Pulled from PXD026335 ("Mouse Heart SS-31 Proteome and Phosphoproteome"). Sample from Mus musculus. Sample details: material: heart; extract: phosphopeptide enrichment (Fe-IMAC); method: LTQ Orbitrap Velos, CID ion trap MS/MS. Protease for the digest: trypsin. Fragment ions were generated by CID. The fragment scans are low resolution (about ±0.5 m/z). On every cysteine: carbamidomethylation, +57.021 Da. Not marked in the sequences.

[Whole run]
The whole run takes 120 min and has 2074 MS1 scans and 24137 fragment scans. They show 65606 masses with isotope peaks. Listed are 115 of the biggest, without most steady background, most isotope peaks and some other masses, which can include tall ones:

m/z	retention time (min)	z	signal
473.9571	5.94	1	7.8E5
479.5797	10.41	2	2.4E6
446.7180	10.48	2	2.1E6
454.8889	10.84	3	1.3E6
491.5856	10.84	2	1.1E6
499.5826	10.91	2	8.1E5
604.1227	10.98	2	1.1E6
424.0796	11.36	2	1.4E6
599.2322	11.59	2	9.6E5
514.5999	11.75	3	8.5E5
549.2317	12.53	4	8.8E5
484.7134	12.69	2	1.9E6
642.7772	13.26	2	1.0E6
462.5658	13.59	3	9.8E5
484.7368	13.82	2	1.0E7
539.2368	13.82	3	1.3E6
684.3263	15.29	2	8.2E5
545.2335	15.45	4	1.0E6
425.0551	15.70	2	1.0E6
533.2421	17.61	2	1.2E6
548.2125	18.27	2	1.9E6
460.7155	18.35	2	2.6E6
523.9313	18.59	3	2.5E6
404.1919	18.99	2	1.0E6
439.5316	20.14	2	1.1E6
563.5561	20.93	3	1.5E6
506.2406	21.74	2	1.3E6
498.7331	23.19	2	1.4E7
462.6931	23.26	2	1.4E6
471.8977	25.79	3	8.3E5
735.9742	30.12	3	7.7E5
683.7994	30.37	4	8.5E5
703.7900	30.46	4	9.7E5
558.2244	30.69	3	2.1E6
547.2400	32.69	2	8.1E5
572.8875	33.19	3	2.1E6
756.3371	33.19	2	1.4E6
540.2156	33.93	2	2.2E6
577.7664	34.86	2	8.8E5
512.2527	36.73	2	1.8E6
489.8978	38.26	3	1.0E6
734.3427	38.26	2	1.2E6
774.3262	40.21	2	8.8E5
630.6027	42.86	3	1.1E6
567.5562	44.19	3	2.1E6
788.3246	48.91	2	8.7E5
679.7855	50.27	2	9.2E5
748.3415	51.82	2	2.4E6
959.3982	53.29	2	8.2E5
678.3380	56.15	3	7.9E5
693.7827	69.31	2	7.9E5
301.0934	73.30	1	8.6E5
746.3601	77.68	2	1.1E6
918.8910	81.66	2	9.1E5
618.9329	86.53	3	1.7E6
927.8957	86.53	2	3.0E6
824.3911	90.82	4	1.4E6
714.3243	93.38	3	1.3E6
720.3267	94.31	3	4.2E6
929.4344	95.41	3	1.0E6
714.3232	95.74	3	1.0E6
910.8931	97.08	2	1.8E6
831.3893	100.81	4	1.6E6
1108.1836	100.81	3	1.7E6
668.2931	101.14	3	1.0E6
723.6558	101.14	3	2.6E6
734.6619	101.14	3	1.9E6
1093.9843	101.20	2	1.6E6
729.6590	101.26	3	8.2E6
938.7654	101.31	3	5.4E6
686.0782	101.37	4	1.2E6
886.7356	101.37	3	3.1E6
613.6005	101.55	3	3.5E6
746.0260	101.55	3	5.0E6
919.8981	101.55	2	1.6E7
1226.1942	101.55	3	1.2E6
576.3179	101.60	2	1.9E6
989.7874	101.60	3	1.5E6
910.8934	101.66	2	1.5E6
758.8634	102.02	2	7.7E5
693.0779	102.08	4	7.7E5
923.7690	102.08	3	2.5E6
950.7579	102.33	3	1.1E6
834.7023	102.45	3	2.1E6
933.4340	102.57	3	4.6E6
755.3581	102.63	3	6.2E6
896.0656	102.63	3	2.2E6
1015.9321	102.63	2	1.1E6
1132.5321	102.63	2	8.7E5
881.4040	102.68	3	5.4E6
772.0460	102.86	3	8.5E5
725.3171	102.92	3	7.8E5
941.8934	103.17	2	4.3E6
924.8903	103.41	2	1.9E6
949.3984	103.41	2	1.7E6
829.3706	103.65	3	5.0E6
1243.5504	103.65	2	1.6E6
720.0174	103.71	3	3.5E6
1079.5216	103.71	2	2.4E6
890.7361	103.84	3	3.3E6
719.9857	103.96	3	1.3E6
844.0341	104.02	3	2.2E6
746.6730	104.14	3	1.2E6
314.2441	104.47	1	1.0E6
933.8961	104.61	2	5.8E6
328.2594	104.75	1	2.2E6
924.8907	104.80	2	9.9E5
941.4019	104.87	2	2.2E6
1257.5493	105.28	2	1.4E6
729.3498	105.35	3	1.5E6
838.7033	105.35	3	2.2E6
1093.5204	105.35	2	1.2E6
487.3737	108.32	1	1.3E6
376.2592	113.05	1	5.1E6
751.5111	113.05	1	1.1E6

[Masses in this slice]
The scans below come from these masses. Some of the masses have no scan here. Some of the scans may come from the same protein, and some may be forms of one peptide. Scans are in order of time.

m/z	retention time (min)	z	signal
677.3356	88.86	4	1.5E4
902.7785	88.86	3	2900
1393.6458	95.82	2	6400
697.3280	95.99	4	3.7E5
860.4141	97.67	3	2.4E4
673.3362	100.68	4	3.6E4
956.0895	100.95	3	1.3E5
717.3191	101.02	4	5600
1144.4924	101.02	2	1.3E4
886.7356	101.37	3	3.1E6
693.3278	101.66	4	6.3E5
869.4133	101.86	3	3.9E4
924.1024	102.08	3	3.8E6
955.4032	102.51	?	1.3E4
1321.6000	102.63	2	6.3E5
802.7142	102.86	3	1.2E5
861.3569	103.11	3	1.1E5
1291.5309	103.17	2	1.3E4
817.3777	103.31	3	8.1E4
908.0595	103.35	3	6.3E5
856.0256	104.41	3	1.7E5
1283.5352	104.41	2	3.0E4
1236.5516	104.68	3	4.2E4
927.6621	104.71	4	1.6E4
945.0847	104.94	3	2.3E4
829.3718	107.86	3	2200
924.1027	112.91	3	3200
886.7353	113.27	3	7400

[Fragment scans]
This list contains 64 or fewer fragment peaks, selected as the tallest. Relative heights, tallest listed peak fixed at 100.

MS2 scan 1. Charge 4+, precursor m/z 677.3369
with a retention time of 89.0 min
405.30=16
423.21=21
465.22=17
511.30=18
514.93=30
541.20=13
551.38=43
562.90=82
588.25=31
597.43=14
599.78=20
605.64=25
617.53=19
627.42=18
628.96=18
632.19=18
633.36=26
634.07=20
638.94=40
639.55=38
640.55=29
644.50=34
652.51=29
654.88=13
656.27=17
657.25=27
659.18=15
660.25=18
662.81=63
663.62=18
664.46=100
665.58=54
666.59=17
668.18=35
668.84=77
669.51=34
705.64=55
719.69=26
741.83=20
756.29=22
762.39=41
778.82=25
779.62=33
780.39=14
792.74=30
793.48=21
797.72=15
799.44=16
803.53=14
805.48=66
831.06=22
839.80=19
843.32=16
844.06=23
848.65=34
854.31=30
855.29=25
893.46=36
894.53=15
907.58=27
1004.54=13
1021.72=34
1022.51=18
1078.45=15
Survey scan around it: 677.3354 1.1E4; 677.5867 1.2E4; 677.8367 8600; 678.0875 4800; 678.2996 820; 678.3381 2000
Interpretation: KRIEGGSSNVFSM[+15.9949]FEQTQIQEFK (99%)
Protein: Myosin regulatory light chain 2, ventricular/cardiac muscle isoform (Myl2, P51667)
Fragment ions: 423.21 (y3 +EFK), 551.38 (y4 +Q), 664.46 (y5 +I), 792.74 (y6 +Q), 893.46 (y7 +T), 1021.72 (y8 +Q), 514.93 (b10^2+), 588.25 (b11^2+ +F), 632.19 (b12^2+ +S), 705.64 (b13^2+ +M[+15.9949]), 562.90 (b15^3+ +FE), 907.58 (b16^2+ +Q), 762.39 (b20^3+), 805.48 (b21^3+ +E), 405.30 (y3-H2O), 1004.54 (y8-NH3), 665.58 (y5 isotope), 894.53 (y7 isotope)

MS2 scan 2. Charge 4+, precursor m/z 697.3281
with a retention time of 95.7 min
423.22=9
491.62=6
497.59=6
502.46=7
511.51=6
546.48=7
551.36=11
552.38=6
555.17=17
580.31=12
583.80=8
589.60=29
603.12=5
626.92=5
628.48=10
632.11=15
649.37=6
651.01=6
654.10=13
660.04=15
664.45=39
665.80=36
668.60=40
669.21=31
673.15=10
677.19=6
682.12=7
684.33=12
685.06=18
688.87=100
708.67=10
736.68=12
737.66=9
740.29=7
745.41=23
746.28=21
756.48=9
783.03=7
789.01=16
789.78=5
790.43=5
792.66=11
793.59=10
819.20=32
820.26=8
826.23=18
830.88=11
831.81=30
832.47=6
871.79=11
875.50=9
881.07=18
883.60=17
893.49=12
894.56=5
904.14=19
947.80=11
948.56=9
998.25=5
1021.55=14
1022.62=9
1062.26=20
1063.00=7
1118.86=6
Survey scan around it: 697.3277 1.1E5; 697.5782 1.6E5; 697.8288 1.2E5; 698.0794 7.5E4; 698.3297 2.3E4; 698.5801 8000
Interpretation: KRIEGGSSNVFS[+79.9663]M[+15.9949]FEQTQIQEFK (40%); KRIEGGSS[+79.9663]NVFSM[+15.9949]FEQTQIQEFK (35%); KRIEGGS[+79.9663]SNVFSM[+15.9949]FEQTQIQEFK (25%)
Positional isomers that this scan does not fully resolve.
Protein: Myosin regulatory light chain 2, ventricular/cardiac muscle isoform (Myl2, P51667)
Fragment ions (top candidate): 423.22 (y3 +EFK), 551.36 (y4 +Q), 664.45 (y5 +I), 792.66 (y6 +Q), 893.49 (y7 +T), 1021.55 (y8 +Q), 511.51 (y8^2+), 649.37 (y10^2+ +FE), 745.41 (b13^2+), 819.20 (b14^2+ +F), 883.60 (b15^2+ +E), 589.60 (b15^3+), 947.80 (b16^2+ +Q), 632.11 (b16^3+), 998.25 (b17^2+ +T), 665.80 (b17^3+), 1062.26 (b18^2+ +Q), 1118.86 (b19^2+ +I), 789.01 (b20^3+ +Q), 831.81 (b21^3+ +E), 830.88 (y13-H3PO4^2+), 673.15 (precursor-H3PO4^4+), 894.56 (y7 isotope), 1022.62 (y8 isotope)

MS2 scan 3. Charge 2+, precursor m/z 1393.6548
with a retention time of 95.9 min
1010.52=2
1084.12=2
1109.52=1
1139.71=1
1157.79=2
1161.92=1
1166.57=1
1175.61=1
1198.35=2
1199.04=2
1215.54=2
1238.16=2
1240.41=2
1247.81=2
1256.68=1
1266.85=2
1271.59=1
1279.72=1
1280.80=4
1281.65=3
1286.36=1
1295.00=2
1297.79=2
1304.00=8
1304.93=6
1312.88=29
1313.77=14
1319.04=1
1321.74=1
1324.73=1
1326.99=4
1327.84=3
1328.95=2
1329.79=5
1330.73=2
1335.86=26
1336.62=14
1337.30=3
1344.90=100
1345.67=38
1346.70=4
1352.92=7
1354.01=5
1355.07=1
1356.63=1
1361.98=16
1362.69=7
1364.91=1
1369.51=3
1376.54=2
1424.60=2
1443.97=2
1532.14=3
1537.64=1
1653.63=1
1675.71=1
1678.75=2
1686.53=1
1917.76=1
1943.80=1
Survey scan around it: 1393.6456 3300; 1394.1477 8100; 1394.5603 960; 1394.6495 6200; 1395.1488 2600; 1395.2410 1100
Interpretation: unknown

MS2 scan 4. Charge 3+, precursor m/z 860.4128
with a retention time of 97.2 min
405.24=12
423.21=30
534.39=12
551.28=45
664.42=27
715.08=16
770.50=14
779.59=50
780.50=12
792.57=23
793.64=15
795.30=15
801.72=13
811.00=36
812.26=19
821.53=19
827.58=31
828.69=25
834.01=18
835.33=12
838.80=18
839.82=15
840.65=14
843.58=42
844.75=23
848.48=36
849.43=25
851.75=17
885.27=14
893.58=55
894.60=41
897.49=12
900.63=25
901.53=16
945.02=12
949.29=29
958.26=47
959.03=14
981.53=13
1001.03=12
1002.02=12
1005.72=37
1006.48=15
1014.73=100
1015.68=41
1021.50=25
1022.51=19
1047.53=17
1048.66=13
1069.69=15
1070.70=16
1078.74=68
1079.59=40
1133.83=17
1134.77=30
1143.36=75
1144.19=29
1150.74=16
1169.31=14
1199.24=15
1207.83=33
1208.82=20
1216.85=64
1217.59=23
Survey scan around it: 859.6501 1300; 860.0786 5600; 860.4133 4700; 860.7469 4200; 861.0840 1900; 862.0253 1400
Interpretation: RIEGGSSNVFSM[+15.9949]FEQTQIQEFK selected as M+1 (80%)
Protein: Myosin regulatory light chain 2, ventricular/cardiac muscle isoform (Myl2, P51667), if the peptide is right
Fragment ions: 423.21 (y3 +EFK), 551.28 (y4 +Q), 664.42 (y5 +I), 792.57 (y6 +Q), 893.58 (y7 +T), 1021.50 (y8 +Q), 1150.74 (y9 +E), 1047.53 (b10), 715.08 (b13^2+ +SM[+15.9949]F), 779.59 (b14^2+ +E), 843.58 (b15^2+ +Q), 958.26 (b17^2+ +TQ), 1014.73 (b18^2+ +I), 1078.74 (b19^2+ +Q), 1143.36 (b20^2+ +E), 1216.85 (b21^2+ +F), 405.24 (y3-H2O), 770.50 (b14-H2O^2+), 1005.72 (b18-H2O^2+), 1069.69 (b19-H2O^2+), 793.64 (y6 isotope), 1022.51 (y8 isotope), 1048.66 (b10 isotope)

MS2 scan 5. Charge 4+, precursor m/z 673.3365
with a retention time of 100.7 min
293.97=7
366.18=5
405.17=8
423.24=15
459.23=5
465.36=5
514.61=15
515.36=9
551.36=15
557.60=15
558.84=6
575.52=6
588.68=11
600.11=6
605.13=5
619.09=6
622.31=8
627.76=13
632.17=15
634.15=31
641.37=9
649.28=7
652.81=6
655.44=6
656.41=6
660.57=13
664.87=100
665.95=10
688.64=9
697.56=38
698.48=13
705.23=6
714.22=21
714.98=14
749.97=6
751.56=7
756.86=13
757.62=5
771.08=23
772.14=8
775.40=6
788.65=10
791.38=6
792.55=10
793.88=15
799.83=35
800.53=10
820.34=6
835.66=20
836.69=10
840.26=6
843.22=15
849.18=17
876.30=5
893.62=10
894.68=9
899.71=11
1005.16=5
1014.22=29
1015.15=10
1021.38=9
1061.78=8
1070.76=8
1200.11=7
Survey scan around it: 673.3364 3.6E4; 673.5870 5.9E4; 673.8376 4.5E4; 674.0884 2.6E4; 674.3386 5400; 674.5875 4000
Compared with scan 1, this peptide measures about 16.00 Da lighter. Shared peaks include that scan's b11^2+, b12^2+, y3, y4, y6, y7 and y8. Shifted by that mass, divided by the ion's charge: that scan's b13^2+ to 697.56, b15^3+ to 557.60, b16^2+ to 899.71, b20^3+ to 756.86, b21^3+ to 799.83.
Interpretation: KRIEGGSSNVFSMFEQTQIQEFK (99%)
Protein: Myosin regulatory light chain 2, ventricular/cardiac muscle isoform (Myl2, P51667)
Fragment ions: 423.24 (y3 +EFK), 551.36 (y4 +Q), 792.55 (y6 +QI), 893.62 (y7 +T), 1021.38 (y8 +Q), 649.28 (y10^2+ +FE), 641.37 (b6), 588.68 (b11^2+), 632.17 (b12^2+ +S), 697.56 (b13^2+ +M), 771.08 (b14^2+ +F), 835.66 (b15^2+ +E), 557.60 (b15^3+), 899.71 (b16^2+ +Q), 1014.22 (b18^2+ +TQ), 1070.76 (b19^2+ +I), 714.22 (b19^3+), 756.86 (b20^3+ +Q), 799.83 (b21^3+ +E), 405.17 (y3-H2O), 775.40 (y6-NH3), 1005.16 (b18-H2O^2+), 514.61 (b14^3+ or b10^2+)

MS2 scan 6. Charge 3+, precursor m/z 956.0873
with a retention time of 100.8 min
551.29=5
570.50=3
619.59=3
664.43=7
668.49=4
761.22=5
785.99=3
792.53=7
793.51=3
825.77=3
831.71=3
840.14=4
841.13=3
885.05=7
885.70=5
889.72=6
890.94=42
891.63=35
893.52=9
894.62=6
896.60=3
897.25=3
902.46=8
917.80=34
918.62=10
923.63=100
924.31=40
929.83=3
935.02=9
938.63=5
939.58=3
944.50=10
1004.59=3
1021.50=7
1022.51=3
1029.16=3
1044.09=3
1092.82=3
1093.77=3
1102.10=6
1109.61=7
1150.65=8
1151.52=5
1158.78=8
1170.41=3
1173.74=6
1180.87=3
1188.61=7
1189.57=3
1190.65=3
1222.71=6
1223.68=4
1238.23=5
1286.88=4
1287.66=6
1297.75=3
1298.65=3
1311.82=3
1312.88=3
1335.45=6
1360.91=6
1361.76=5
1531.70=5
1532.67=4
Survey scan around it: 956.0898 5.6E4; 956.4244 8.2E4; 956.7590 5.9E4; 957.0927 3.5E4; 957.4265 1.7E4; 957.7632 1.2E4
Against scan 1, this peptide measures about 159.92 Da heavier. The peaks in common include scan 1's y4, y5, y6 and y7. Moved by the same mass, divided by the ion's charge: scan 1's b11^2+ to 668.49.
Interpretation: KRIEGGS[+79.9663]S[+79.9663]NVFSM[+15.9949]FEQTQIQEFK (90%)
Protein: Myosin regulatory light chain 2, ventricular/cardiac muscle isoform (Myl2, P51667)
Fragment ions: 551.29 (y4), 664.43 (y5 +I), 792.53 (y6 +Q), 893.52 (y7 +T), 1150.65 (y9 +EQ), 1297.75 (y10 +F), 1531.70 (y12 +SM[+15.9949]), 840.14 (y13^2+ +F), 1188.61 (b10), 668.49 (b11^2+ +F), 1102.10 (b18^2+), 1222.71 (b20^2+ +IQ), 1004.59 (y8-NH3), 619.59 (b11-H3PO4^2+), 938.63 (b16-H3PO4^2+), 1109.61 (b19-H3PO4^2+), 1173.74 (b20-H3PO4^2+), 1238.23 (b21-H3PO4^2+), 1311.82 (b22-H3PO4^2+), 793.51 (y6 isotope), 894.62 (y7 isotope), 1151.52 (y9 isotope), 1189.57 (b10 isotope), 1298.65 (y10 isotope), 1532.67 (y12 isotope)

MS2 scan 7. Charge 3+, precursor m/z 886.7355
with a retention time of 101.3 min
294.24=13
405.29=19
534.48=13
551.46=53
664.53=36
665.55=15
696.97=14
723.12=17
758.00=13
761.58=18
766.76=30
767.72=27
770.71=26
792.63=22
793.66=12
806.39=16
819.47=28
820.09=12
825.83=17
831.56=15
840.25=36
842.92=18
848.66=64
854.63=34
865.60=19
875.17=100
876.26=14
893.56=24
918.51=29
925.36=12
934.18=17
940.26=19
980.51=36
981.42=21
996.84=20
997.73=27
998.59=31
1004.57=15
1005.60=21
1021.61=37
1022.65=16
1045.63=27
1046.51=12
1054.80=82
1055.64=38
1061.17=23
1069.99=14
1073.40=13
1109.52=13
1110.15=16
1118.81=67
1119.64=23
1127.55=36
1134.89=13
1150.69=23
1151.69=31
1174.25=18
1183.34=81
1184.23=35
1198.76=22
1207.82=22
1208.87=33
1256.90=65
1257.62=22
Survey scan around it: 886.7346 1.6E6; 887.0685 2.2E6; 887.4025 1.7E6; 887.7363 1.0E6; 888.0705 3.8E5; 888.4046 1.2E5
Compared with scan 6, the neutral mass is about 208.06 Da lighter. Shared peaks include that scan's y4, y5, y6, y7, y9 and y13^2+. Moved by the same mass, divided by the ion's charge: that scan's b10 to 980.51 (b9 here), b20^2+ to 1118.81 (b19^2+ here).
Interpretation: RIEGGSS[+79.9663]NVFSM[+15.9949]FEQTQIQEFK (50%); RIEGGS[+79.9663]SNVFSM[+15.9949]FEQTQIQEFK (45%)
Positional isomers that this scan does not fully resolve.
Protein: Myosin regulatory light chain 2, ventricular/cardiac muscle isoform (Myl2, P51667)
Fragment ions (top candidate): 294.24 (y2 +FK), 551.46 (y4 +QE), 664.53 (y5 +I), 792.63 (y6 +Q), 893.56 (y7 +T), 1021.61 (y8 +Q), 1150.69 (y9 +E), 723.12 (y11^2+ +M[+15.9949]F), 766.76 (y12^2+ +S), 840.25 (y13^2+ +F), 980.51 (b9), 1127.55 (b10 +F), 819.47 (b14^2+), 934.18 (b16^2+ +QT), 1054.80 (b18^2+ +QI), 1118.81 (b19^2+ +Q), 1183.34 (b20^2+ +E), 1256.90 (b21^2+ +F), 405.29 (y3-H2O), 1004.57 (y8-NH3), 770.71 (b14-H3PO4^2+), 1005.60 (b18-H3PO4^2+), 1045.63 (b18-H2O^2+), 1174.25 (b20-H2O^2+), 1207.82 (b21-H3PO4^2+), 1109.52 (b10-H2O or b19-H2O^2+), 665.55 (y5 isotope), 793.66 (y6 isotope), 981.42 (b9 isotope), 1022.65 (y8 isotope)

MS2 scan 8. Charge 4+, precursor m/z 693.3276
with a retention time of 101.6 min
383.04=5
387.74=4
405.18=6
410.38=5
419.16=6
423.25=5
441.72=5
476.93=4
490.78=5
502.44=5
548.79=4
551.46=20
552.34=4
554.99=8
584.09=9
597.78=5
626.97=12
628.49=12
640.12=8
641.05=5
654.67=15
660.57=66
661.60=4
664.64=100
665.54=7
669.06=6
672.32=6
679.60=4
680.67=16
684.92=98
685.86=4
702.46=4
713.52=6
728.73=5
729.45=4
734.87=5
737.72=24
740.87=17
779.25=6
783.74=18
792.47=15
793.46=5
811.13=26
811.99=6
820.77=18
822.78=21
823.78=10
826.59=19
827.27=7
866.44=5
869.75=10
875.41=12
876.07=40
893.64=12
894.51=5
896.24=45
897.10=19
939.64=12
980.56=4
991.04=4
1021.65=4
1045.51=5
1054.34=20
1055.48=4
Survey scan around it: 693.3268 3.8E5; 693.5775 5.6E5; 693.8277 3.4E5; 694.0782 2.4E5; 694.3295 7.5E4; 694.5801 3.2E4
Interpretation: KRIEGGSS[+79.9663]NVFSMFEQTQIQEFK (45%); KRIEGGSSNVFS[+79.9663]MFEQTQIQEFK (45%); KRIEGGS[+79.9663]SNVFSMFEQTQIQEFK (10%)
Positional isomers that this scan does not fully resolve.
Protein: Myosin regulatory light chain 2, ventricular/cardiac muscle isoform (Myl2, P51667)
Fragment ions (top candidate): 423.25 (y3 +EFK), 551.46 (y4 +Q), 664.64 (y5 +I), 792.47 (y6 +Q), 893.64 (y7 +T), 1021.65 (y8 +Q), 554.99 (b10^2+), 628.49 (b11^2+ +F), 737.72 (b13^2+ +SM), 811.13 (b14^2+ +F), 939.64 (b16^2+ +EQ), 626.97 (b16^3+), 660.57 (b17^3+ +T), 1054.34 (b18^2+ +Q), 783.74 (b20^3+ +IQ), 826.59 (b15-H3PO4^2+ or b21^3+), 552.34 (y4 isotope), 665.54 (y5 isotope), 793.46 (y6 isotope), 894.51 (y7 isotope)

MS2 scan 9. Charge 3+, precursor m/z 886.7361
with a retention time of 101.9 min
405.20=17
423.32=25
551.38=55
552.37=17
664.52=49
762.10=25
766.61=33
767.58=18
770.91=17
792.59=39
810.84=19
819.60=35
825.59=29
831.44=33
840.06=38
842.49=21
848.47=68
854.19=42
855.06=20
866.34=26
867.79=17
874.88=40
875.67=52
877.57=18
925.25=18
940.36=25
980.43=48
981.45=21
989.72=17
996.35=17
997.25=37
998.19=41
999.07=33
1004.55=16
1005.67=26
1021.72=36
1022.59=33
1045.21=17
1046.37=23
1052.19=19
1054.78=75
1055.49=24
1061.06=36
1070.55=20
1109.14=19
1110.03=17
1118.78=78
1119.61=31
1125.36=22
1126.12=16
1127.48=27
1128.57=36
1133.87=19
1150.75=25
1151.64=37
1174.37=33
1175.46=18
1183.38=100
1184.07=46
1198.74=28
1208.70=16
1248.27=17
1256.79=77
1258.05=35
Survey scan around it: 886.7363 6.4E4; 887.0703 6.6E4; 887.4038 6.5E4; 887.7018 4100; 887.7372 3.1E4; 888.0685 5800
Relative to scan 6, this peptide measures about 208.05 Da lighter. Shared peaks include that scan's y4, y5, y6, y9 and y13^2+. Shifted by that mass, divided by the ion's charge: scan 6's b10 to 980.43 (b9 here), b18^2+ to 998.19 (b17^2+ here), b20^2+ to 1118.78 (b19^2+ here).
Interpretation: RIEGGSS[+79.9663]NVFSM[+15.9949]FEQTQIQEFK (50%); RIEGGS[+79.9663]SNVFSM[+15.9949]FEQTQIQEFK (45%)
Positional isomers that this scan does not fully resolve.
Protein: Myosin regulatory light chain 2, ventricular/cardiac muscle isoform (Myl2, P51667)
Fragment ions (top candidate): 423.32 (y3 +EFK), 551.38 (y4 +Q), 664.52 (y5 +I), 792.59 (y6 +Q), 1021.72 (y8 +QT), 1150.75 (y9 +E), 766.61 (y12^2+ +SM[+15.9949]F), 840.06 (y13^2+ +F), 980.43 (b9), 1127.48 (b10 +F), 819.60 (b14^2+), 998.19 (b17^2+ +QTQ), 1054.78 (b18^2+ +I), 1118.78 (b19^2+ +Q), 1183.38 (b20^2+ +E), 1256.79 (b21^2+ +F), 925.25 (b16-H2O^2+), 1005.67 (b18-H3PO4^2+), 854.19 (precursor-H3PO4^3+), 552.37 (y4 isotope), 981.45 (b9 isotope)

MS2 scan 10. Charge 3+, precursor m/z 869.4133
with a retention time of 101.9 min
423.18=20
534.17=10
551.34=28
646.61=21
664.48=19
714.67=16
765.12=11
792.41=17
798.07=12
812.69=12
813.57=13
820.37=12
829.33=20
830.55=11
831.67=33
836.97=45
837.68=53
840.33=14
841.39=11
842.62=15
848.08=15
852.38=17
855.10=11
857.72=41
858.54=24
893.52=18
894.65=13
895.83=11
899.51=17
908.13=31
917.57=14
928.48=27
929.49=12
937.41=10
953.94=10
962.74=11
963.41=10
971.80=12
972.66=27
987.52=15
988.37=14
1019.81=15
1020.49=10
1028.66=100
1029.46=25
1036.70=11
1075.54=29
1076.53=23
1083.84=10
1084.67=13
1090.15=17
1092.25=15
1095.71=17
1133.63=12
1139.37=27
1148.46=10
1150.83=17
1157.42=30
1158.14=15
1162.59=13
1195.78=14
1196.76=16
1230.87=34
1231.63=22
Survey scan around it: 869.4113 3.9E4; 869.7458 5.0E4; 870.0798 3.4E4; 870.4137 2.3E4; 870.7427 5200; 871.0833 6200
Against scan 1, this peptide measures about 100.10 Da lighter. Shared peaks include that scan's y3, y4, y5, y6 and y7. Moved by the same mass, divided by the ion's charge: scan 1's b16^2+ to 857.72 (b15^2+ here).
Interpretation: [+27.9949]-RIEGGSSNVFSM[+15.9949]FEQTQIQEFK (80%)
Protein: Myosin regulatory light chain 2, ventricular/cardiac muscle isoform (Myl2, P51667), if the peptide is right
Fragment ions: 423.18 (y3 +EFK), 551.34 (y4 +Q), 664.48 (y5 +I), 792.41 (y6 +Q), 893.52 (y7 +T), 829.33 (b8), 928.48 (b9 +V), 1075.54 (b10 +F), 1162.59 (b11 +S), 857.72 (b15^2+), 908.13 (b16^2+ +T), 1028.66 (b18^2+ +QI), 1230.87 (b21^2+ +QEF), 1133.63 (y9-NH3), 894.65 (y7 isotope), 929.49 (b9 isotope), 1076.53 (b10 isotope)

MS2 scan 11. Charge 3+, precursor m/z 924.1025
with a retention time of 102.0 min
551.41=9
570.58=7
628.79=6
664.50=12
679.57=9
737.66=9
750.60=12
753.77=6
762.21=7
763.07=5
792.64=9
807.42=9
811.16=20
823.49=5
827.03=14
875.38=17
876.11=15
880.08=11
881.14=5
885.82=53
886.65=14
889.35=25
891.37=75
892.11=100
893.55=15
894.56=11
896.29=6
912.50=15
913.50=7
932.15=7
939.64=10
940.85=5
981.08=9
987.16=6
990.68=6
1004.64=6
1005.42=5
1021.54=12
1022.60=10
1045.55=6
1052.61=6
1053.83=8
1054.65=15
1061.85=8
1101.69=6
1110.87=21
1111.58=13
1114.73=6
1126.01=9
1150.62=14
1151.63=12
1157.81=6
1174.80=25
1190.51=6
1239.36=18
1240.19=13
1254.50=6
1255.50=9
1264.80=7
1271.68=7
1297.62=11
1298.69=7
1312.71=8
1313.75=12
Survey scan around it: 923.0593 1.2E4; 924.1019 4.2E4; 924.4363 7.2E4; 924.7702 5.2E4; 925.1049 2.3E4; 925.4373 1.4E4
Interpretation: KRIEGGSSNVFS[+79.9663]MFEQTQIQEFK (45%); KRIEGGS[+79.9663]SNVFSMFEQTQIQEFK (25%); KRIEGGSS[+79.9663]NVFSMFEQTQIQEFK (20%)
Positional isomers that this scan does not fully resolve.
Protein: Myosin regulatory light chain 2, ventricular/cardiac muscle isoform (Myl2, P51667)
Fragment ions (top candidate): 551.41 (y4), 664.50 (y5 +I), 792.64 (y6 +Q), 893.55 (y7 +T), 1021.54 (y8 +Q), 1150.62 (y9 +E), 1297.62 (y10 +F), 737.66 (b13^2+), 811.16 (b14^2+ +F), 939.64 (b16^2+ +EQ), 1110.87 (b19^2+ +TQI), 1174.80 (b20^2+ +Q), 1239.36 (b21^2+ +E), 762.21 (b14-H3PO4^2+), 981.08 (b17-H2O^2+), 1061.85 (b19-H3PO4^2+), 1190.51 (b21-H3PO4^2+), 912.50 (b9-NH3 or y14-H2O^2+), 891.37 (precursor-H3PO4^3+), 1151.63 (y9 isotope), 1298.69 (y10 isotope)

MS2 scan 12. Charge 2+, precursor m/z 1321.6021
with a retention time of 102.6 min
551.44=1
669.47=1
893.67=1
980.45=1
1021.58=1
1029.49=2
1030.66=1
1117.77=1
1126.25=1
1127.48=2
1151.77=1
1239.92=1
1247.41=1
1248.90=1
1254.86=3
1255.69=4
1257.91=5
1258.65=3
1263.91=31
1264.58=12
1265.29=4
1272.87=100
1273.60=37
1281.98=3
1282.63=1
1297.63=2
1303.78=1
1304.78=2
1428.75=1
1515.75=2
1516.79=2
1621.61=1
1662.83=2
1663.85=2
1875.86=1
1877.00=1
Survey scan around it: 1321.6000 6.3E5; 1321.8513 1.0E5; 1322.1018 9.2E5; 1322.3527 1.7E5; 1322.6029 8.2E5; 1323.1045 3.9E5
Interpretation: RIEGGSS[+79.9663]NVFSMFEQTQIQEFK (50%); RIEGGS[+79.9663]SNVFSMFEQTQIQEFK (40%)
Positional isomers that this scan does not fully resolve.
Protein: Myosin regulatory light chain 2, ventricular/cardiac muscle isoform (Myl2, P51667)
Fragment ions (top candidate): 1021.58 (y8), 1297.63 (y10 +FE), 1515.75 (y12 +SM), 980.45 (b9), 1127.48 (b10 +F), 669.47 (b7-H3PO4), 1029.49 (b10-H3PO4), 1272.87 (precursor-H3PO4^2+), 1030.66 (b10-H3PO4 isotope), 1516.79 (y12 isotope)

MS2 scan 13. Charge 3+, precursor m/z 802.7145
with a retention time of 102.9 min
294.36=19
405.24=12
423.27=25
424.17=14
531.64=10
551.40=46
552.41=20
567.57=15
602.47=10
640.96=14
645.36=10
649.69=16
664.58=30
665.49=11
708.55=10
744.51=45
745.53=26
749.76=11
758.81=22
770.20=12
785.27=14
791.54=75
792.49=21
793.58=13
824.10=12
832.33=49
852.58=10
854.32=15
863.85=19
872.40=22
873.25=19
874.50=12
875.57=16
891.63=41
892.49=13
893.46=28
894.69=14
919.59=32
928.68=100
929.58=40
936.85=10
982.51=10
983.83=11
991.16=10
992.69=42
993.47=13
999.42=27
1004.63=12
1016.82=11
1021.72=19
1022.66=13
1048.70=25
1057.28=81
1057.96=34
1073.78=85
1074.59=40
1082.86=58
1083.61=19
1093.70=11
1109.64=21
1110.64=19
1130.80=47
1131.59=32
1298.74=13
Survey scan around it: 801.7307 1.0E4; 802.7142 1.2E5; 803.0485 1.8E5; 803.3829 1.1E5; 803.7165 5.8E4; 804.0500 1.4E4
Against scan 5, the neutral mass is about 284.20 Da lighter. The peaks in common include scan 5's y3, y4, y7, y8 and y10^2+. Moved by the same mass, divided by the ion's charge: that scan's b19^2+ to 928.68 (b17^2+ here).
Interpretation: IEGGSSNVFSMFEQTQIQEFK (99%)
Protein: Myosin regulatory light chain 2, ventricular/cardiac muscle isoform (Myl2, P51667)
Fragment ions: 294.36 (y2 +FK), 423.27 (y3 +E), 551.40 (y4 +Q), 664.58 (y5 +I), 893.46 (y7 +TQ), 1021.72 (y8 +Q), 649.69 (y10^2+ +FE), 758.81 (y12^2+ +SM), 832.33 (y13^2+ +F), 1082.86 (y19^2+), 645.36 (b7), 744.51 (b8 +V), 891.63 (b9 +F), 1109.64 (b11 +SM), 928.68 (b17^2+), 992.69 (b18^2+ +Q), 1057.28 (b19^2+ +E), 1130.80 (b20^2+ +F), 875.57 (y7-H2O), 1004.63 (y8-NH3), 919.59 (b17-H2O^2+), 983.83 (b18-H2O^2+), 552.41 (y4 isotope), 665.49 (y5 isotope), 745.53 (b8 isotope), 892.49 (b9 isotope), 1022.66 (y8 isotope), 1110.64 (b11 isotope)

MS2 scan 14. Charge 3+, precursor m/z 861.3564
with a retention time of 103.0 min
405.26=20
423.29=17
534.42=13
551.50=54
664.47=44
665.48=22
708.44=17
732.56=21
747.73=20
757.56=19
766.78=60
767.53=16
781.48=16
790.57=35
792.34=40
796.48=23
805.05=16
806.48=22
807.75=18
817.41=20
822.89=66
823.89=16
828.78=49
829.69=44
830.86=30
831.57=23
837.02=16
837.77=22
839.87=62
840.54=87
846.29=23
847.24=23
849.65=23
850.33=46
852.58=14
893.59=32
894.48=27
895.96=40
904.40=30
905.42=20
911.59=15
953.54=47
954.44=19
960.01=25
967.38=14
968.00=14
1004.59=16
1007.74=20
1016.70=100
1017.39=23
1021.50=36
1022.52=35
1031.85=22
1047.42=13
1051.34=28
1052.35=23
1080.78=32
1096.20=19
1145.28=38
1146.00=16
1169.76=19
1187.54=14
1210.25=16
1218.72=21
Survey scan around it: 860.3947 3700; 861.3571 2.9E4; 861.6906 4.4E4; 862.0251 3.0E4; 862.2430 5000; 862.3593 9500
Against scan 6, the neutral mass is about 284.19 Da lighter. Shared peaks include scan 6's y4, y5, y6, y7 and y13^2+. Shifted by that mass, divided by the ion's charge: that scan's b10 to 904.40 (b8 here), b18^2+ to 960.01 (b16^2+ here), b20^2+ to 1080.78 (b18^2+ here).
Interpretation: IEGGS[+79.9663]S[+79.9663]NVFSM[+15.9949]FEQTQIQEFK (90%)
Protein: Myosin regulatory light chain 2, ventricular/cardiac muscle isoform (Myl2, P51667)
Fragment ions: 423.29 (y3 +EFK), 551.50 (y4 +Q), 664.47 (y5 +I), 792.34 (y6 +Q), 893.59 (y7 +T), 1021.50 (y8 +Q), 766.78 (y12^2+), 839.87 (y13^2+ +F), 904.40 (b8), 1051.34 (b9 +F), 781.48 (b13^2+), 895.96 (b15^2+ +QT), 960.01 (b16^2+ +Q), 1016.70 (b17^2+ +I), 1080.78 (b18^2+ +Q), 1145.28 (b19^2+ +E), 1218.72 (b20^2+ +F), 405.26 (y3-H2O), 534.42 (y4-NH3), 1004.59 (y8-NH3), 806.48 (b8-H3PO4), 953.54 (b9-H3PO4), 1187.54 (b11-H3PO4), 732.56 (b13-H3PO4^2+), 796.48 (b14-H3PO4^2+), 1031.85 (b18-H3PO4^2+), 1096.20 (b19-H3PO4^2+), 1169.76 (b20-H3PO4^2+), 828.78 (precursor-H3PO4^3+), 665.48 (y5 isotope), 905.42 (b8 isotope), 954.44 (b9-H3PO4 isotope), 1052.35 (b9 isotope)

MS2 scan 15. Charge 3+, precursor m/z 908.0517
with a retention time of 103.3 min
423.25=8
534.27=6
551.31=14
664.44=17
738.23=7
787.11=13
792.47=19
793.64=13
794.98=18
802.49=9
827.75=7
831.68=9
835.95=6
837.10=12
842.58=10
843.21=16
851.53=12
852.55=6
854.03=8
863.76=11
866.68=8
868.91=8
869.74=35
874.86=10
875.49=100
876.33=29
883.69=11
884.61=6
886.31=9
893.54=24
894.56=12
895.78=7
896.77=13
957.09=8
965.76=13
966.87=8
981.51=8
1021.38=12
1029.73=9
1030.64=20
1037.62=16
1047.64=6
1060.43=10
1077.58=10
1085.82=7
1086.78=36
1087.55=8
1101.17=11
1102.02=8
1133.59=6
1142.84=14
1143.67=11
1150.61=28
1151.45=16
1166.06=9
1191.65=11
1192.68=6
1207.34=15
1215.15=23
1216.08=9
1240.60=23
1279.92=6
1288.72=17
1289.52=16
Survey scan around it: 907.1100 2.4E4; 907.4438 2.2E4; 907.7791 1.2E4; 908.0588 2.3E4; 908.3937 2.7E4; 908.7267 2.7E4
Compared with scan 5, the neutral mass is about 31.82 Da heavier. Shared peaks include that scan's y3, y4, y6 and y7. Moved by the same mass, divided by the ion's charge: scan 5's b14^2+ to 787.11 (b13^2+ here), b15^2+ to 851.53 (b14^2+ here), b19^2+ to 1086.78 (b18^2+ here).
Interpretation: RIEGGS[+79.9663]S[+79.9663]NVFSMFEQTQIQEFK (70%); RIEGGSS[+79.9663]NVFS[+79.9663]MFEQTQIQEFK (10%); RIEGGS[+79.9663]SNVFS[+79.9663]MFEQTQIQEFK (10%)
Positional isomers that this scan does not fully resolve.
Protein: Myosin regulatory light chain 2, ventricular/cardiac muscle isoform (Myl2, P51667)
Fragment ions (top candidate): 423.25 (y3 +EFK), 551.31 (y4 +Q), 664.44 (y5 +I), 792.47 (y6 +Q), 893.54 (y7 +T), 1150.61 (y9 +EQ), 1060.43 (b9), 787.11 (b13^2+), 851.53 (b14^2+ +E), 1086.78 (b18^2+), 1215.15 (b20^2+ +QE), 1288.72 (b21^2+ +F), 534.27 (y4-NH3), 1133.59 (y9-NH3), 738.23 (b13-H3PO4^2+), 802.49 (b14-H3PO4^2+), 842.58 (b14-H2O^2+), 866.68 (b15-H3PO4^2+), 957.09 (b16-H2O^2+), 1037.62 (b18-H3PO4^2+), 1077.58 (b18-H2O^2+), 1166.06 (b20-H3PO4^2+), 875.49 (precursor-H3PO4^3+), 894.56 (y7 isotope), 1151.45 (y9 isotope)

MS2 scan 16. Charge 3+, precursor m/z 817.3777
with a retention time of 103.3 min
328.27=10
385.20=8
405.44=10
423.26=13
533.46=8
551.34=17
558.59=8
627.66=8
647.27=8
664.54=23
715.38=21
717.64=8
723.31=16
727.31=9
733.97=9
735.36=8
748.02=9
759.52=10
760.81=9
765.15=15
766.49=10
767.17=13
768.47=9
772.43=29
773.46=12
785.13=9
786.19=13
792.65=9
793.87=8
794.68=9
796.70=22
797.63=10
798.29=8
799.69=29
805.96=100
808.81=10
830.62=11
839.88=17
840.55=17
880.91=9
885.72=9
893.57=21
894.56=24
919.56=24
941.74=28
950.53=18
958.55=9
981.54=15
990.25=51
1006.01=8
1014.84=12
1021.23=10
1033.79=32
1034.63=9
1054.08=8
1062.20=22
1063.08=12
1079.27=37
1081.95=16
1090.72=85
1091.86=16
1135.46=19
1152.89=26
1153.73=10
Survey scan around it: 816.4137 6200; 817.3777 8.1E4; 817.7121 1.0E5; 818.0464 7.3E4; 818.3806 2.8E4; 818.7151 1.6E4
Relative to scan 13, this peptide measures about 43.99 Da heavier. The peaks in common include that scan's y3, y4, y5 and y7. Moved by the same mass, divided by the ion's charge: that scan's b17^2+ to 950.53, b19^2+ to 1079.27.
Interpretation: [+27.9949]-IEGGSSNVFSM[+15.9949]FEQTQIQEFK (85%)
Protein: Myosin regulatory light chain 2, ventricular/cardiac muscle isoform (Myl2, P51667)
Fragment ions: 423.26 (y3 +EFK), 551.34 (y4 +Q), 664.54 (y5 +I), 792.65 (y6 +Q), 893.57 (y7 +T), 766.49 (y12^2+), 839.88 (y13^2+ +F), 990.25 (y16^2+ +SNV), 1033.79 (y17^2+ +S), 1062.20 (y18^2+ +G), 1090.72 (y19^2+ +G), 328.27 (b3 +[+27.9949]-IEG), 385.20 (b4 +G), 772.43 (b8), 919.56 (b9 +F), 715.38 (b13^2+), 950.53 (b17^2+), 1079.27 (b19^2+ +QE), 773.46 (b8 isotope)

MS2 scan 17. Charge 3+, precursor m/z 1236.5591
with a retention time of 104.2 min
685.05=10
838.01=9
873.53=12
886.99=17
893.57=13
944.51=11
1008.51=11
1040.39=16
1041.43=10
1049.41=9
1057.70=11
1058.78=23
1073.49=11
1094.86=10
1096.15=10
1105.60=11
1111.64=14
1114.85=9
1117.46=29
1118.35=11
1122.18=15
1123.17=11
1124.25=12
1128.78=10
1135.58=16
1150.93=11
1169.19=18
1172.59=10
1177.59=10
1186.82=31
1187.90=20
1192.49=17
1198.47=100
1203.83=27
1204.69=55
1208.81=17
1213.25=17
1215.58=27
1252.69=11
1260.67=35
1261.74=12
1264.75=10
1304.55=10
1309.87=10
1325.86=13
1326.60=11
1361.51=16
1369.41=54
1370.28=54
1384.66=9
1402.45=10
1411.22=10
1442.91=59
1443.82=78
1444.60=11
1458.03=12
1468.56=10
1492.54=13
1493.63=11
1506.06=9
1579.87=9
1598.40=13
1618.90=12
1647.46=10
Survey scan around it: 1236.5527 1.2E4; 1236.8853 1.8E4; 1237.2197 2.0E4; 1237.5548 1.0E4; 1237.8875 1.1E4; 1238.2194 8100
Interpretation: IEGGS[+79.9663]SNVFSMFEQTQIQEFKEAFTIM[+15.9949]DQNR (50%); IEGGSS[+79.9663]NVFSMFEQTQIQEFKEAFTIM[+15.9949]DQNR (40%)
Positional isomers that this scan does not fully resolve.
Protein: Myosin regulatory light chain 2, ventricular/cardiac muscle isoform (Myl2, P51667)
Fragment ions (top candidate): 893.57 (y7), 1111.64 (y9 +AF), 1186.82 (y19^2+), 1369.41 (y22^2+ +SMF), 1442.91 (y23^2+ +F), 1492.54 (y24^2+ +V), 873.53 (b9-H3PO4), 1172.59 (b11-NH3), 1040.39 (y8 or b10-H2O), 1325.86 (y21^2+ or b23-H2O^2+)

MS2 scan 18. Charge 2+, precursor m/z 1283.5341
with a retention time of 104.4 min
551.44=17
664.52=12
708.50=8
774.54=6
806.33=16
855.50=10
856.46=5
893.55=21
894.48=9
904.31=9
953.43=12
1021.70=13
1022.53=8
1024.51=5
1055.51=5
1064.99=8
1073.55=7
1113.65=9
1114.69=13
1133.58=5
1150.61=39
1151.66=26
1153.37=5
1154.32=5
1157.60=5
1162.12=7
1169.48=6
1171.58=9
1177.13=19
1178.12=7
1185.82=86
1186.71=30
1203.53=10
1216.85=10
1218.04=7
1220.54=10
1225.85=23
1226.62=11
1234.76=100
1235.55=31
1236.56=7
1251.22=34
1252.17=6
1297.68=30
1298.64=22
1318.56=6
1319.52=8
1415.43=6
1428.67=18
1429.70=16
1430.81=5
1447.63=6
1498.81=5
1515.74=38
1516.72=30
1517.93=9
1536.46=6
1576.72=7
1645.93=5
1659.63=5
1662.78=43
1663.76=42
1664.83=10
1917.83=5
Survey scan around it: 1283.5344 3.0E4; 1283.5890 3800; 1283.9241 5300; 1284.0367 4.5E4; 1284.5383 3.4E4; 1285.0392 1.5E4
Compared with scan 14, this peptide measures about 15.99 Da lighter. Recurring here: that scan's b8, y4, y5, y7 and y8.
Interpretation: IEGGS[+79.9663]S[+79.9663]NVFSMFEQTQIQEFK (99%)
Protein: Myosin regulatory light chain 2, ventricular/cardiac muscle isoform (Myl2, P51667)
Fragment ions: 551.44 (y4), 664.52 (y5 +I), 893.55 (y7 +TQ), 1021.70 (y8 +Q), 1150.61 (y9 +E), 1297.68 (y10 +F), 1428.67 (y11 +M), 1515.74 (y12 +S), 1662.78 (y13 +F), 904.31 (b8), 774.54 (y6-H2O), 1133.58 (y9-NH3), 1498.81 (y12-NH3), 1645.93 (y13-NH3), 1113.65 (y19-H3PO4^2+), 806.33 (b8-H3PO4), 953.43 (b9-H3PO4), 1171.58 (b11-H3PO4), 1318.56 (b12-H3PO4), 1447.63 (b13-H3PO4), 1917.83 (b17-H3PO4), 1234.76 (precursor-H3PO4^2+), 894.48 (y7 isotope), 1022.53 (y8 isotope), 1151.66 (y9 isotope), 1298.64 (y10 isotope), 1429.70 (y11 isotope), 1516.72 (y12 isotope), 1663.76 (y13 isotope)

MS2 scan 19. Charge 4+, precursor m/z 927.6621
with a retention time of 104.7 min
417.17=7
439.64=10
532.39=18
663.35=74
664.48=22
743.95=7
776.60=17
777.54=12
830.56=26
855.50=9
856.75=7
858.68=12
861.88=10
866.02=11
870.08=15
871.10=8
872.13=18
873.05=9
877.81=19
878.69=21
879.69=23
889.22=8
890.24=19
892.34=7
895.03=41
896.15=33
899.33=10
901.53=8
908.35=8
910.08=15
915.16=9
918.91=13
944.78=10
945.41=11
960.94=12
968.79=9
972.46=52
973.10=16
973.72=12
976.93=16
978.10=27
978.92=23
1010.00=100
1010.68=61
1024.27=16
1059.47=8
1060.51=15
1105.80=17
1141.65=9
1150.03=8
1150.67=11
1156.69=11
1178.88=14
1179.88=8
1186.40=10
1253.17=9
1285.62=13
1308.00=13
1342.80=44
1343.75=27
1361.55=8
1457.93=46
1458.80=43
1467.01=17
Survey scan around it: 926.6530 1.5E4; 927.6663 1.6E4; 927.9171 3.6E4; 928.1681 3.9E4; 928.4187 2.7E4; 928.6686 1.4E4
Interpretation: IEGGSS[+79.9663]NVFSM[+15.9949]FEQTQIQEFKEAFTIMDQNR (30%); IEGGS[+79.9663]SNVFSM[+15.9949]FEQTQIQEFKEAFTIMDQNR (25%); IEGGSSNVFS[+79.9663]M[+15.9949]FEQTQIQEFKEAFTIMDQNR (25%); IEGGSSNVFSM[+15.9949]FEQT[+79.9663]QIQEFKEAFTIMDQNR (5%)
Positional isomers that this scan does not fully resolve.
Protein: Myosin regulatory light chain 2, ventricular/cardiac muscle isoform (Myl2, P51667)
Fragment ions (top candidate): 417.17 (y3 +QNR), 532.39 (y4 +D), 663.35 (y5 +M), 776.60 (y6 +I), 877.81 (y7 +T), 439.64 (y7^2+), 1342.80 (b23^2+), 1467.01 (b25^2+ +FT), 1150.03 (y29-H2O^3+), 1457.93 (b25-H2O^2+), 1178.88 (y19^2+ or b20^2+), 664.48 (y5 isotope)

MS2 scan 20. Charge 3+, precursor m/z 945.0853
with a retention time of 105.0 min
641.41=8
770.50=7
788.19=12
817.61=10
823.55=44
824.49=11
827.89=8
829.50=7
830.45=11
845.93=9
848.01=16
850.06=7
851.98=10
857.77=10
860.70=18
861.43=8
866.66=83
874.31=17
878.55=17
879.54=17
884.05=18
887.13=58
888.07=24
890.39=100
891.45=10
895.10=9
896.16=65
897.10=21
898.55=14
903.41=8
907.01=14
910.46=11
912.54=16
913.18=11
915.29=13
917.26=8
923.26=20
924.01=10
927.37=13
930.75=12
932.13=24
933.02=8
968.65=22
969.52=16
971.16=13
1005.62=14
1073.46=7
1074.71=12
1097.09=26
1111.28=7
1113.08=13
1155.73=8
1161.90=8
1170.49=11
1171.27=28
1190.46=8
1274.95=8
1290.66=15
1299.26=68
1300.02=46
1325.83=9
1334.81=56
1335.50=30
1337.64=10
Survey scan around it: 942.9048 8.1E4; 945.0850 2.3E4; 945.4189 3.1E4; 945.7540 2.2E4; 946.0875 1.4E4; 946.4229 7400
Interpretation: IEGGS[+79.9663]SNVFSMFEQTQIQEFKEAF (40%); IEGGSS[+79.9663]NVFSMFEQTQIQEFKEAF (40%)
Positional isomers that this scan does not fully resolve.
Protein: Myosin regulatory light chain 2, ventricular/cardiac muscle isoform (Myl2, P51667), if the peptide is right
Fragment ions (top candidate): 641.41 (y5), 770.50 (y6 +E), 898.55 (y7 +Q), 932.13 (y15^2+), 1005.62 (y16^2+ +F), 1155.73 (y19^2+ +SNV), 848.01 (b15^2+), 968.65 (b17^2+ +QI), 1097.09 (b19^2+ +QE), 1170.49 (b20^2+ +F), 1299.26 (b22^2+ +KE), 1334.81 (b23^2+ +A)

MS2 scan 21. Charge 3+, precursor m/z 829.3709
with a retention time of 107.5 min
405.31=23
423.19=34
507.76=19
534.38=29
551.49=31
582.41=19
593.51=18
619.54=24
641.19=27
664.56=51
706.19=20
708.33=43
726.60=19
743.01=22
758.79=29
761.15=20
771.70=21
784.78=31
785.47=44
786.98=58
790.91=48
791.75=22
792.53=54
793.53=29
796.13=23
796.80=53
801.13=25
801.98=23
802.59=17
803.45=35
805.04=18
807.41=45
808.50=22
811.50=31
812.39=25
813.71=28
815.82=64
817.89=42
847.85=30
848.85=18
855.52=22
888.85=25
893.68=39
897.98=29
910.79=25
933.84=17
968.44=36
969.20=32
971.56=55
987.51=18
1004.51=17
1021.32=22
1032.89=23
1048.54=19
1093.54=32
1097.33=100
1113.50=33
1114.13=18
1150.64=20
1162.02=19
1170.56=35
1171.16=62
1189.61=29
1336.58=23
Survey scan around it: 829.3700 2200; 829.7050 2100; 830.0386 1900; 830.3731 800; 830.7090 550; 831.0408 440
Compared with scan 18, the neutral mass is about 79.96 Da lighter. The peaks in common include scan 18's y4, y5, y7 and y9.
Interpretation: IEGGS[+79.9663]SNVFSMFEQTQIQEFK (50%); IEGGSS[+79.9663]NVFSMFEQTQIQEFK (45%)
Positional isomers that this scan does not fully resolve.
Protein: Myosin regulatory light chain 2, ventricular/cardiac muscle isoform (Myl2, P51667)
Fragment ions (top candidate): 551.49 (y4), 664.56 (y5 +I), 792.53 (y6 +Q), 893.68 (y7 +T), 1150.64 (y9 +EQ), 758.79 (y12^2+ +SMF), 971.56 (b9), 1189.61 (b11 +SM), 1336.58 (b12 +F), 847.85 (b15^2+ +EQT), 968.44 (b17^2+ +QI), 1032.89 (b18^2+ +Q), 1097.33 (b19^2+ +E), 1170.56 (b20^2+ +F), 534.38 (y4-NH3), 706.19 (y11-H2O^2+), 708.33 (b7-NH3), 807.41 (b8-NH3), 796.80 (precursor-H3PO4^3+), 793.53 (y6 isotope), 808.50 (b8-NH3 isotope)

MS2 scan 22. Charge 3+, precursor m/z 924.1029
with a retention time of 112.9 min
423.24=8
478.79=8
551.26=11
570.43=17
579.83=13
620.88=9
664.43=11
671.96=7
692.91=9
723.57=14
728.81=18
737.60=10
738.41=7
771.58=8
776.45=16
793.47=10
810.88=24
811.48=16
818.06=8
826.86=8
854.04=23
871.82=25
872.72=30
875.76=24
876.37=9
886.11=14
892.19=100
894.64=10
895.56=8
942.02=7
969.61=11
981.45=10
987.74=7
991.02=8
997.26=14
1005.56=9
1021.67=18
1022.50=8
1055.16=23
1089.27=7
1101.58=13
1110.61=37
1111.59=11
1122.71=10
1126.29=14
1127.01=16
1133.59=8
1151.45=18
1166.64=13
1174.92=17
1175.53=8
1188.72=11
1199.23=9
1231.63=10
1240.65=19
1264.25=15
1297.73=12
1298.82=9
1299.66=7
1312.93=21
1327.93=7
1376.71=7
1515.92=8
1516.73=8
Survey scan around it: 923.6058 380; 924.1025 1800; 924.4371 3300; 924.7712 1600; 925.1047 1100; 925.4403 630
Relative to scan 5, the neutral mass is about 79.97 Da heavier. Recurring here: that scan's y3, y4 and y8. Moved by the same mass, divided by the ion's charge: scan 5's b12^2+ to 671.96, b13^2+ to 737.60, b14^2+ to 810.88, b19^2+ to 1110.61.
Interpretation: KRIEGGSSNVFS[+79.9663]MFEQTQIQEFK (75%); KRIEGGS[+79.9663]SNVFSMFEQTQIQEFK (10%); KRIEGGSS[+79.9663]NVFSMFEQTQIQEFK (10%)
Positional isomers that this scan does not fully resolve.
Protein: Myosin regulatory light chain 2, ventricular/cardiac muscle isoform (Myl2, P51667)
Fragment ions (top candidate): 423.24 (y3 +EFK), 551.26 (y4 +Q), 664.43 (y5 +I), 1021.67 (y8 +QTQ), 1297.73 (y10 +FE), 871.82 (y13^2+ +FS[+79.9663]M), 1122.71 (y19^2+), 1175.53 (b11), 671.96 (b12^2+ +S[+79.9663]), 737.60 (b13^2+ +M), 810.88 (b14^2+ +F), 1110.61 (b19^2+), 1174.92 (b20^2+ +Q), 876.37 (y7-NH3), 1133.59 (y9-NH3), 872.72 (y14-H3PO4^2+), 969.61 (y15-H2O^2+), 1101.58 (b19-H2O^2+), 1312.93 (b22^2+ or y22-H2O^2+), 1022.50 (y8 isotope), 1298.82 (y10 isotope)

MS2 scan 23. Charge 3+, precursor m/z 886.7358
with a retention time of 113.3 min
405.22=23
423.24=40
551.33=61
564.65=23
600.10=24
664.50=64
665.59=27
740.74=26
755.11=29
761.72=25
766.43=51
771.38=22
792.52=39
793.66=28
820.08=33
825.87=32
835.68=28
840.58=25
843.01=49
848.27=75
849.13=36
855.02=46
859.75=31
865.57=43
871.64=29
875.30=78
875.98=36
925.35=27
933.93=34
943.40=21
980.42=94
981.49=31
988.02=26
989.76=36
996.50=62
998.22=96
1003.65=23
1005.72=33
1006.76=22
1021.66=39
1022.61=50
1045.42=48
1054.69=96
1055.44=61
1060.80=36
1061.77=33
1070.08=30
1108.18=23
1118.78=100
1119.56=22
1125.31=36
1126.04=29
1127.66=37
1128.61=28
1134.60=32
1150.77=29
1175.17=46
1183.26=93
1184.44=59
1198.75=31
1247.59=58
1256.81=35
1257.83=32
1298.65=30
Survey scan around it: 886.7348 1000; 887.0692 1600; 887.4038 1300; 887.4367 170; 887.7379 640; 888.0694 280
Relative to scan 14, this peptide measures about 76.14 Da heavier. Shared peaks include scan 14's y3, y4, y5, y6, y8 and y12^2+. Shifted by that mass, divided by the ion's charge: scan 14's b8 to 980.42 (b9 here), b9 to 1127.66 (b10 here), b15^2+ to 933.93 (b16^2+ here), b16^2+ to 998.22 (b17^2+ here), b17^2+ to 1054.69 (b18^2+ here).
Interpretation: RIEGGSS[+79.9663]NVFSM[+15.9949]FEQTQIQEFK (65%); RIEGGS[+79.9663]SNVFSM[+15.9949]FEQTQIQEFK (35%)
Positional isomers that this scan does not fully resolve.
Protein: Myosin regulatory light chain 2, ventricular/cardiac muscle isoform (Myl2, P51667)
Fragment ions (top candidate): 423.24 (y3 +EFK), 551.33 (y4 +Q), 664.50 (y5 +I), 792.52 (y6 +Q), 1021.66 (y8 +QT), 1150.77 (y9 +E), 766.43 (y12^2+ +SM[+15.9949]F), 980.42 (b9), 1127.66 (b10 +F), 564.65 (b10^2+), 755.11 (b13^2+ +SM[+15.9949]F), 933.93 (b16^2+ +EQT), 998.22 (b17^2+ +Q), 1054.69 (b18^2+ +I), 1118.78 (b19^2+ +Q), 1183.26 (b20^2+ +E), 1256.81 (b21^2+ +F), 405.22 (y3-H2O), 1003.65 (y8-H2O), 1005.72 (b18-H3PO4^2+), 665.59 (y5 isotope), 981.49 (b9 isotope), 1128.61 (b10 isotope)

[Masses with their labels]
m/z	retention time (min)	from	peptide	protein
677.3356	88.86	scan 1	KRIEGGSSNVFSM[+15.9949]FEQTQIQEFK	Myl2
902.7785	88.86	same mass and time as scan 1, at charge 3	KRIEGGSSNVFSM[+15.9949]FEQTQIQEFK	Myl2
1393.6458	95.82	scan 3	unknown	-
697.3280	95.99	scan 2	KRIEGGSSNVFS[+79.9663]M[+15.9949]FEQTQIQEFK (site uncertain)	Myl2
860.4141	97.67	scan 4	RIEGGSSNVFSM[+15.9949]FEQTQIQEFK selected as M+1 (uncertain)	Myl2, if the peptide is right
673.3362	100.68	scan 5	KRIEGGSSNVFSMFEQTQIQEFK	Myl2
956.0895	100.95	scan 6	KRIEGGS[+79.9663]S[+79.9663]NVFSM[+15.9949]FEQTQIQEFK	Myl2
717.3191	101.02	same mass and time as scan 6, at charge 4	KRIEGGS[+79.9663]S[+79.9663]NVFSM[+15.9949]FEQTQIQEFK	Myl2
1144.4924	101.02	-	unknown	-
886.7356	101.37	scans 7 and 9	RIEGGSS[+79.9663]NVFSM[+15.9949]FEQTQIQEFK (site uncertain)	Myl2
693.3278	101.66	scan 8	KRIEGGSS[+79.9663]NVFSMFEQTQIQEFK (site uncertain)	Myl2
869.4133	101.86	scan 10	[+27.9949]-RIEGGSSNVFSM[+15.9949]FEQTQIQEFK (uncertain)	Myl2, if the peptide is right
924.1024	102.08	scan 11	KRIEGGSSNVFS[+79.9663]MFEQTQIQEFK (site uncertain)	Myl2
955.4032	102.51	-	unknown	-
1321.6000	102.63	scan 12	RIEGGSS[+79.9663]NVFSMFEQTQIQEFK (site uncertain)	Myl2
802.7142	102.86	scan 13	IEGGSSNVFSMFEQTQIQEFK	Myl2
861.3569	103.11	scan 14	IEGGS[+79.9663]S[+79.9663]NVFSM[+15.9949]FEQTQIQEFK	Myl2
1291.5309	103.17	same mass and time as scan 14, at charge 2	IEGGS[+79.9663]S[+79.9663]NVFSM[+15.9949]FEQTQIQEFK	Myl2
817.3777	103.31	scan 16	[+27.9949]-IEGGSSNVFSM[+15.9949]FEQTQIQEFK	Myl2
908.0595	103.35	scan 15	RIEGGS[+79.9663]S[+79.9663]NVFSMFEQTQIQEFK (site uncertain)	Myl2
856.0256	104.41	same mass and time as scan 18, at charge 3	IEGGS[+79.9663]S[+79.9663]NVFSMFEQTQIQEFK	Myl2
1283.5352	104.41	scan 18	IEGGS[+79.9663]S[+79.9663]NVFSMFEQTQIQEFK	Myl2
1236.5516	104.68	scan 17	IEGGS[+79.9663]SNVFSMFEQTQIQEFKEAFTIM[+15.9949]DQNR (site uncertain)	Myl2
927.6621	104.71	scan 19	IEGGSS[+79.9663]NVFSM[+15.9949]FEQTQIQEFKEAFTIMDQNR (site uncertain)	Myl2
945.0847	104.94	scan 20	IEGGS[+79.9663]SNVFSMFEQTQIQEFKEAF (only a guess)	Myl2, if the peptide is right
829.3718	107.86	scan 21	IEGGS[+79.9663]SNVFSMFEQTQIQEFK (site uncertain)	Myl2
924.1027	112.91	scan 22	KRIEGGSSNVFS[+79.9663]MFEQTQIQEFK (site uncertain)	Myl2
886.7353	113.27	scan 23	RIEGGSS[+79.9663]NVFSM[+15.9949]FEQTQIQEFK (site uncertain)	Myl2

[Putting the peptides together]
- Scans 1, 2, 5, 6, 7, 8, 9, 11, 12, 13, 14, 15, 16, 17, 18, 19, 21, 22 and 23: 4 peptides of Myosin regulatory light chain 2, ventricular/cardiac muscle isoform (Myl2, P51667). These scans cover residues 8-40 of its 166 residues. Scans 4, 10 and 20 may belong here too.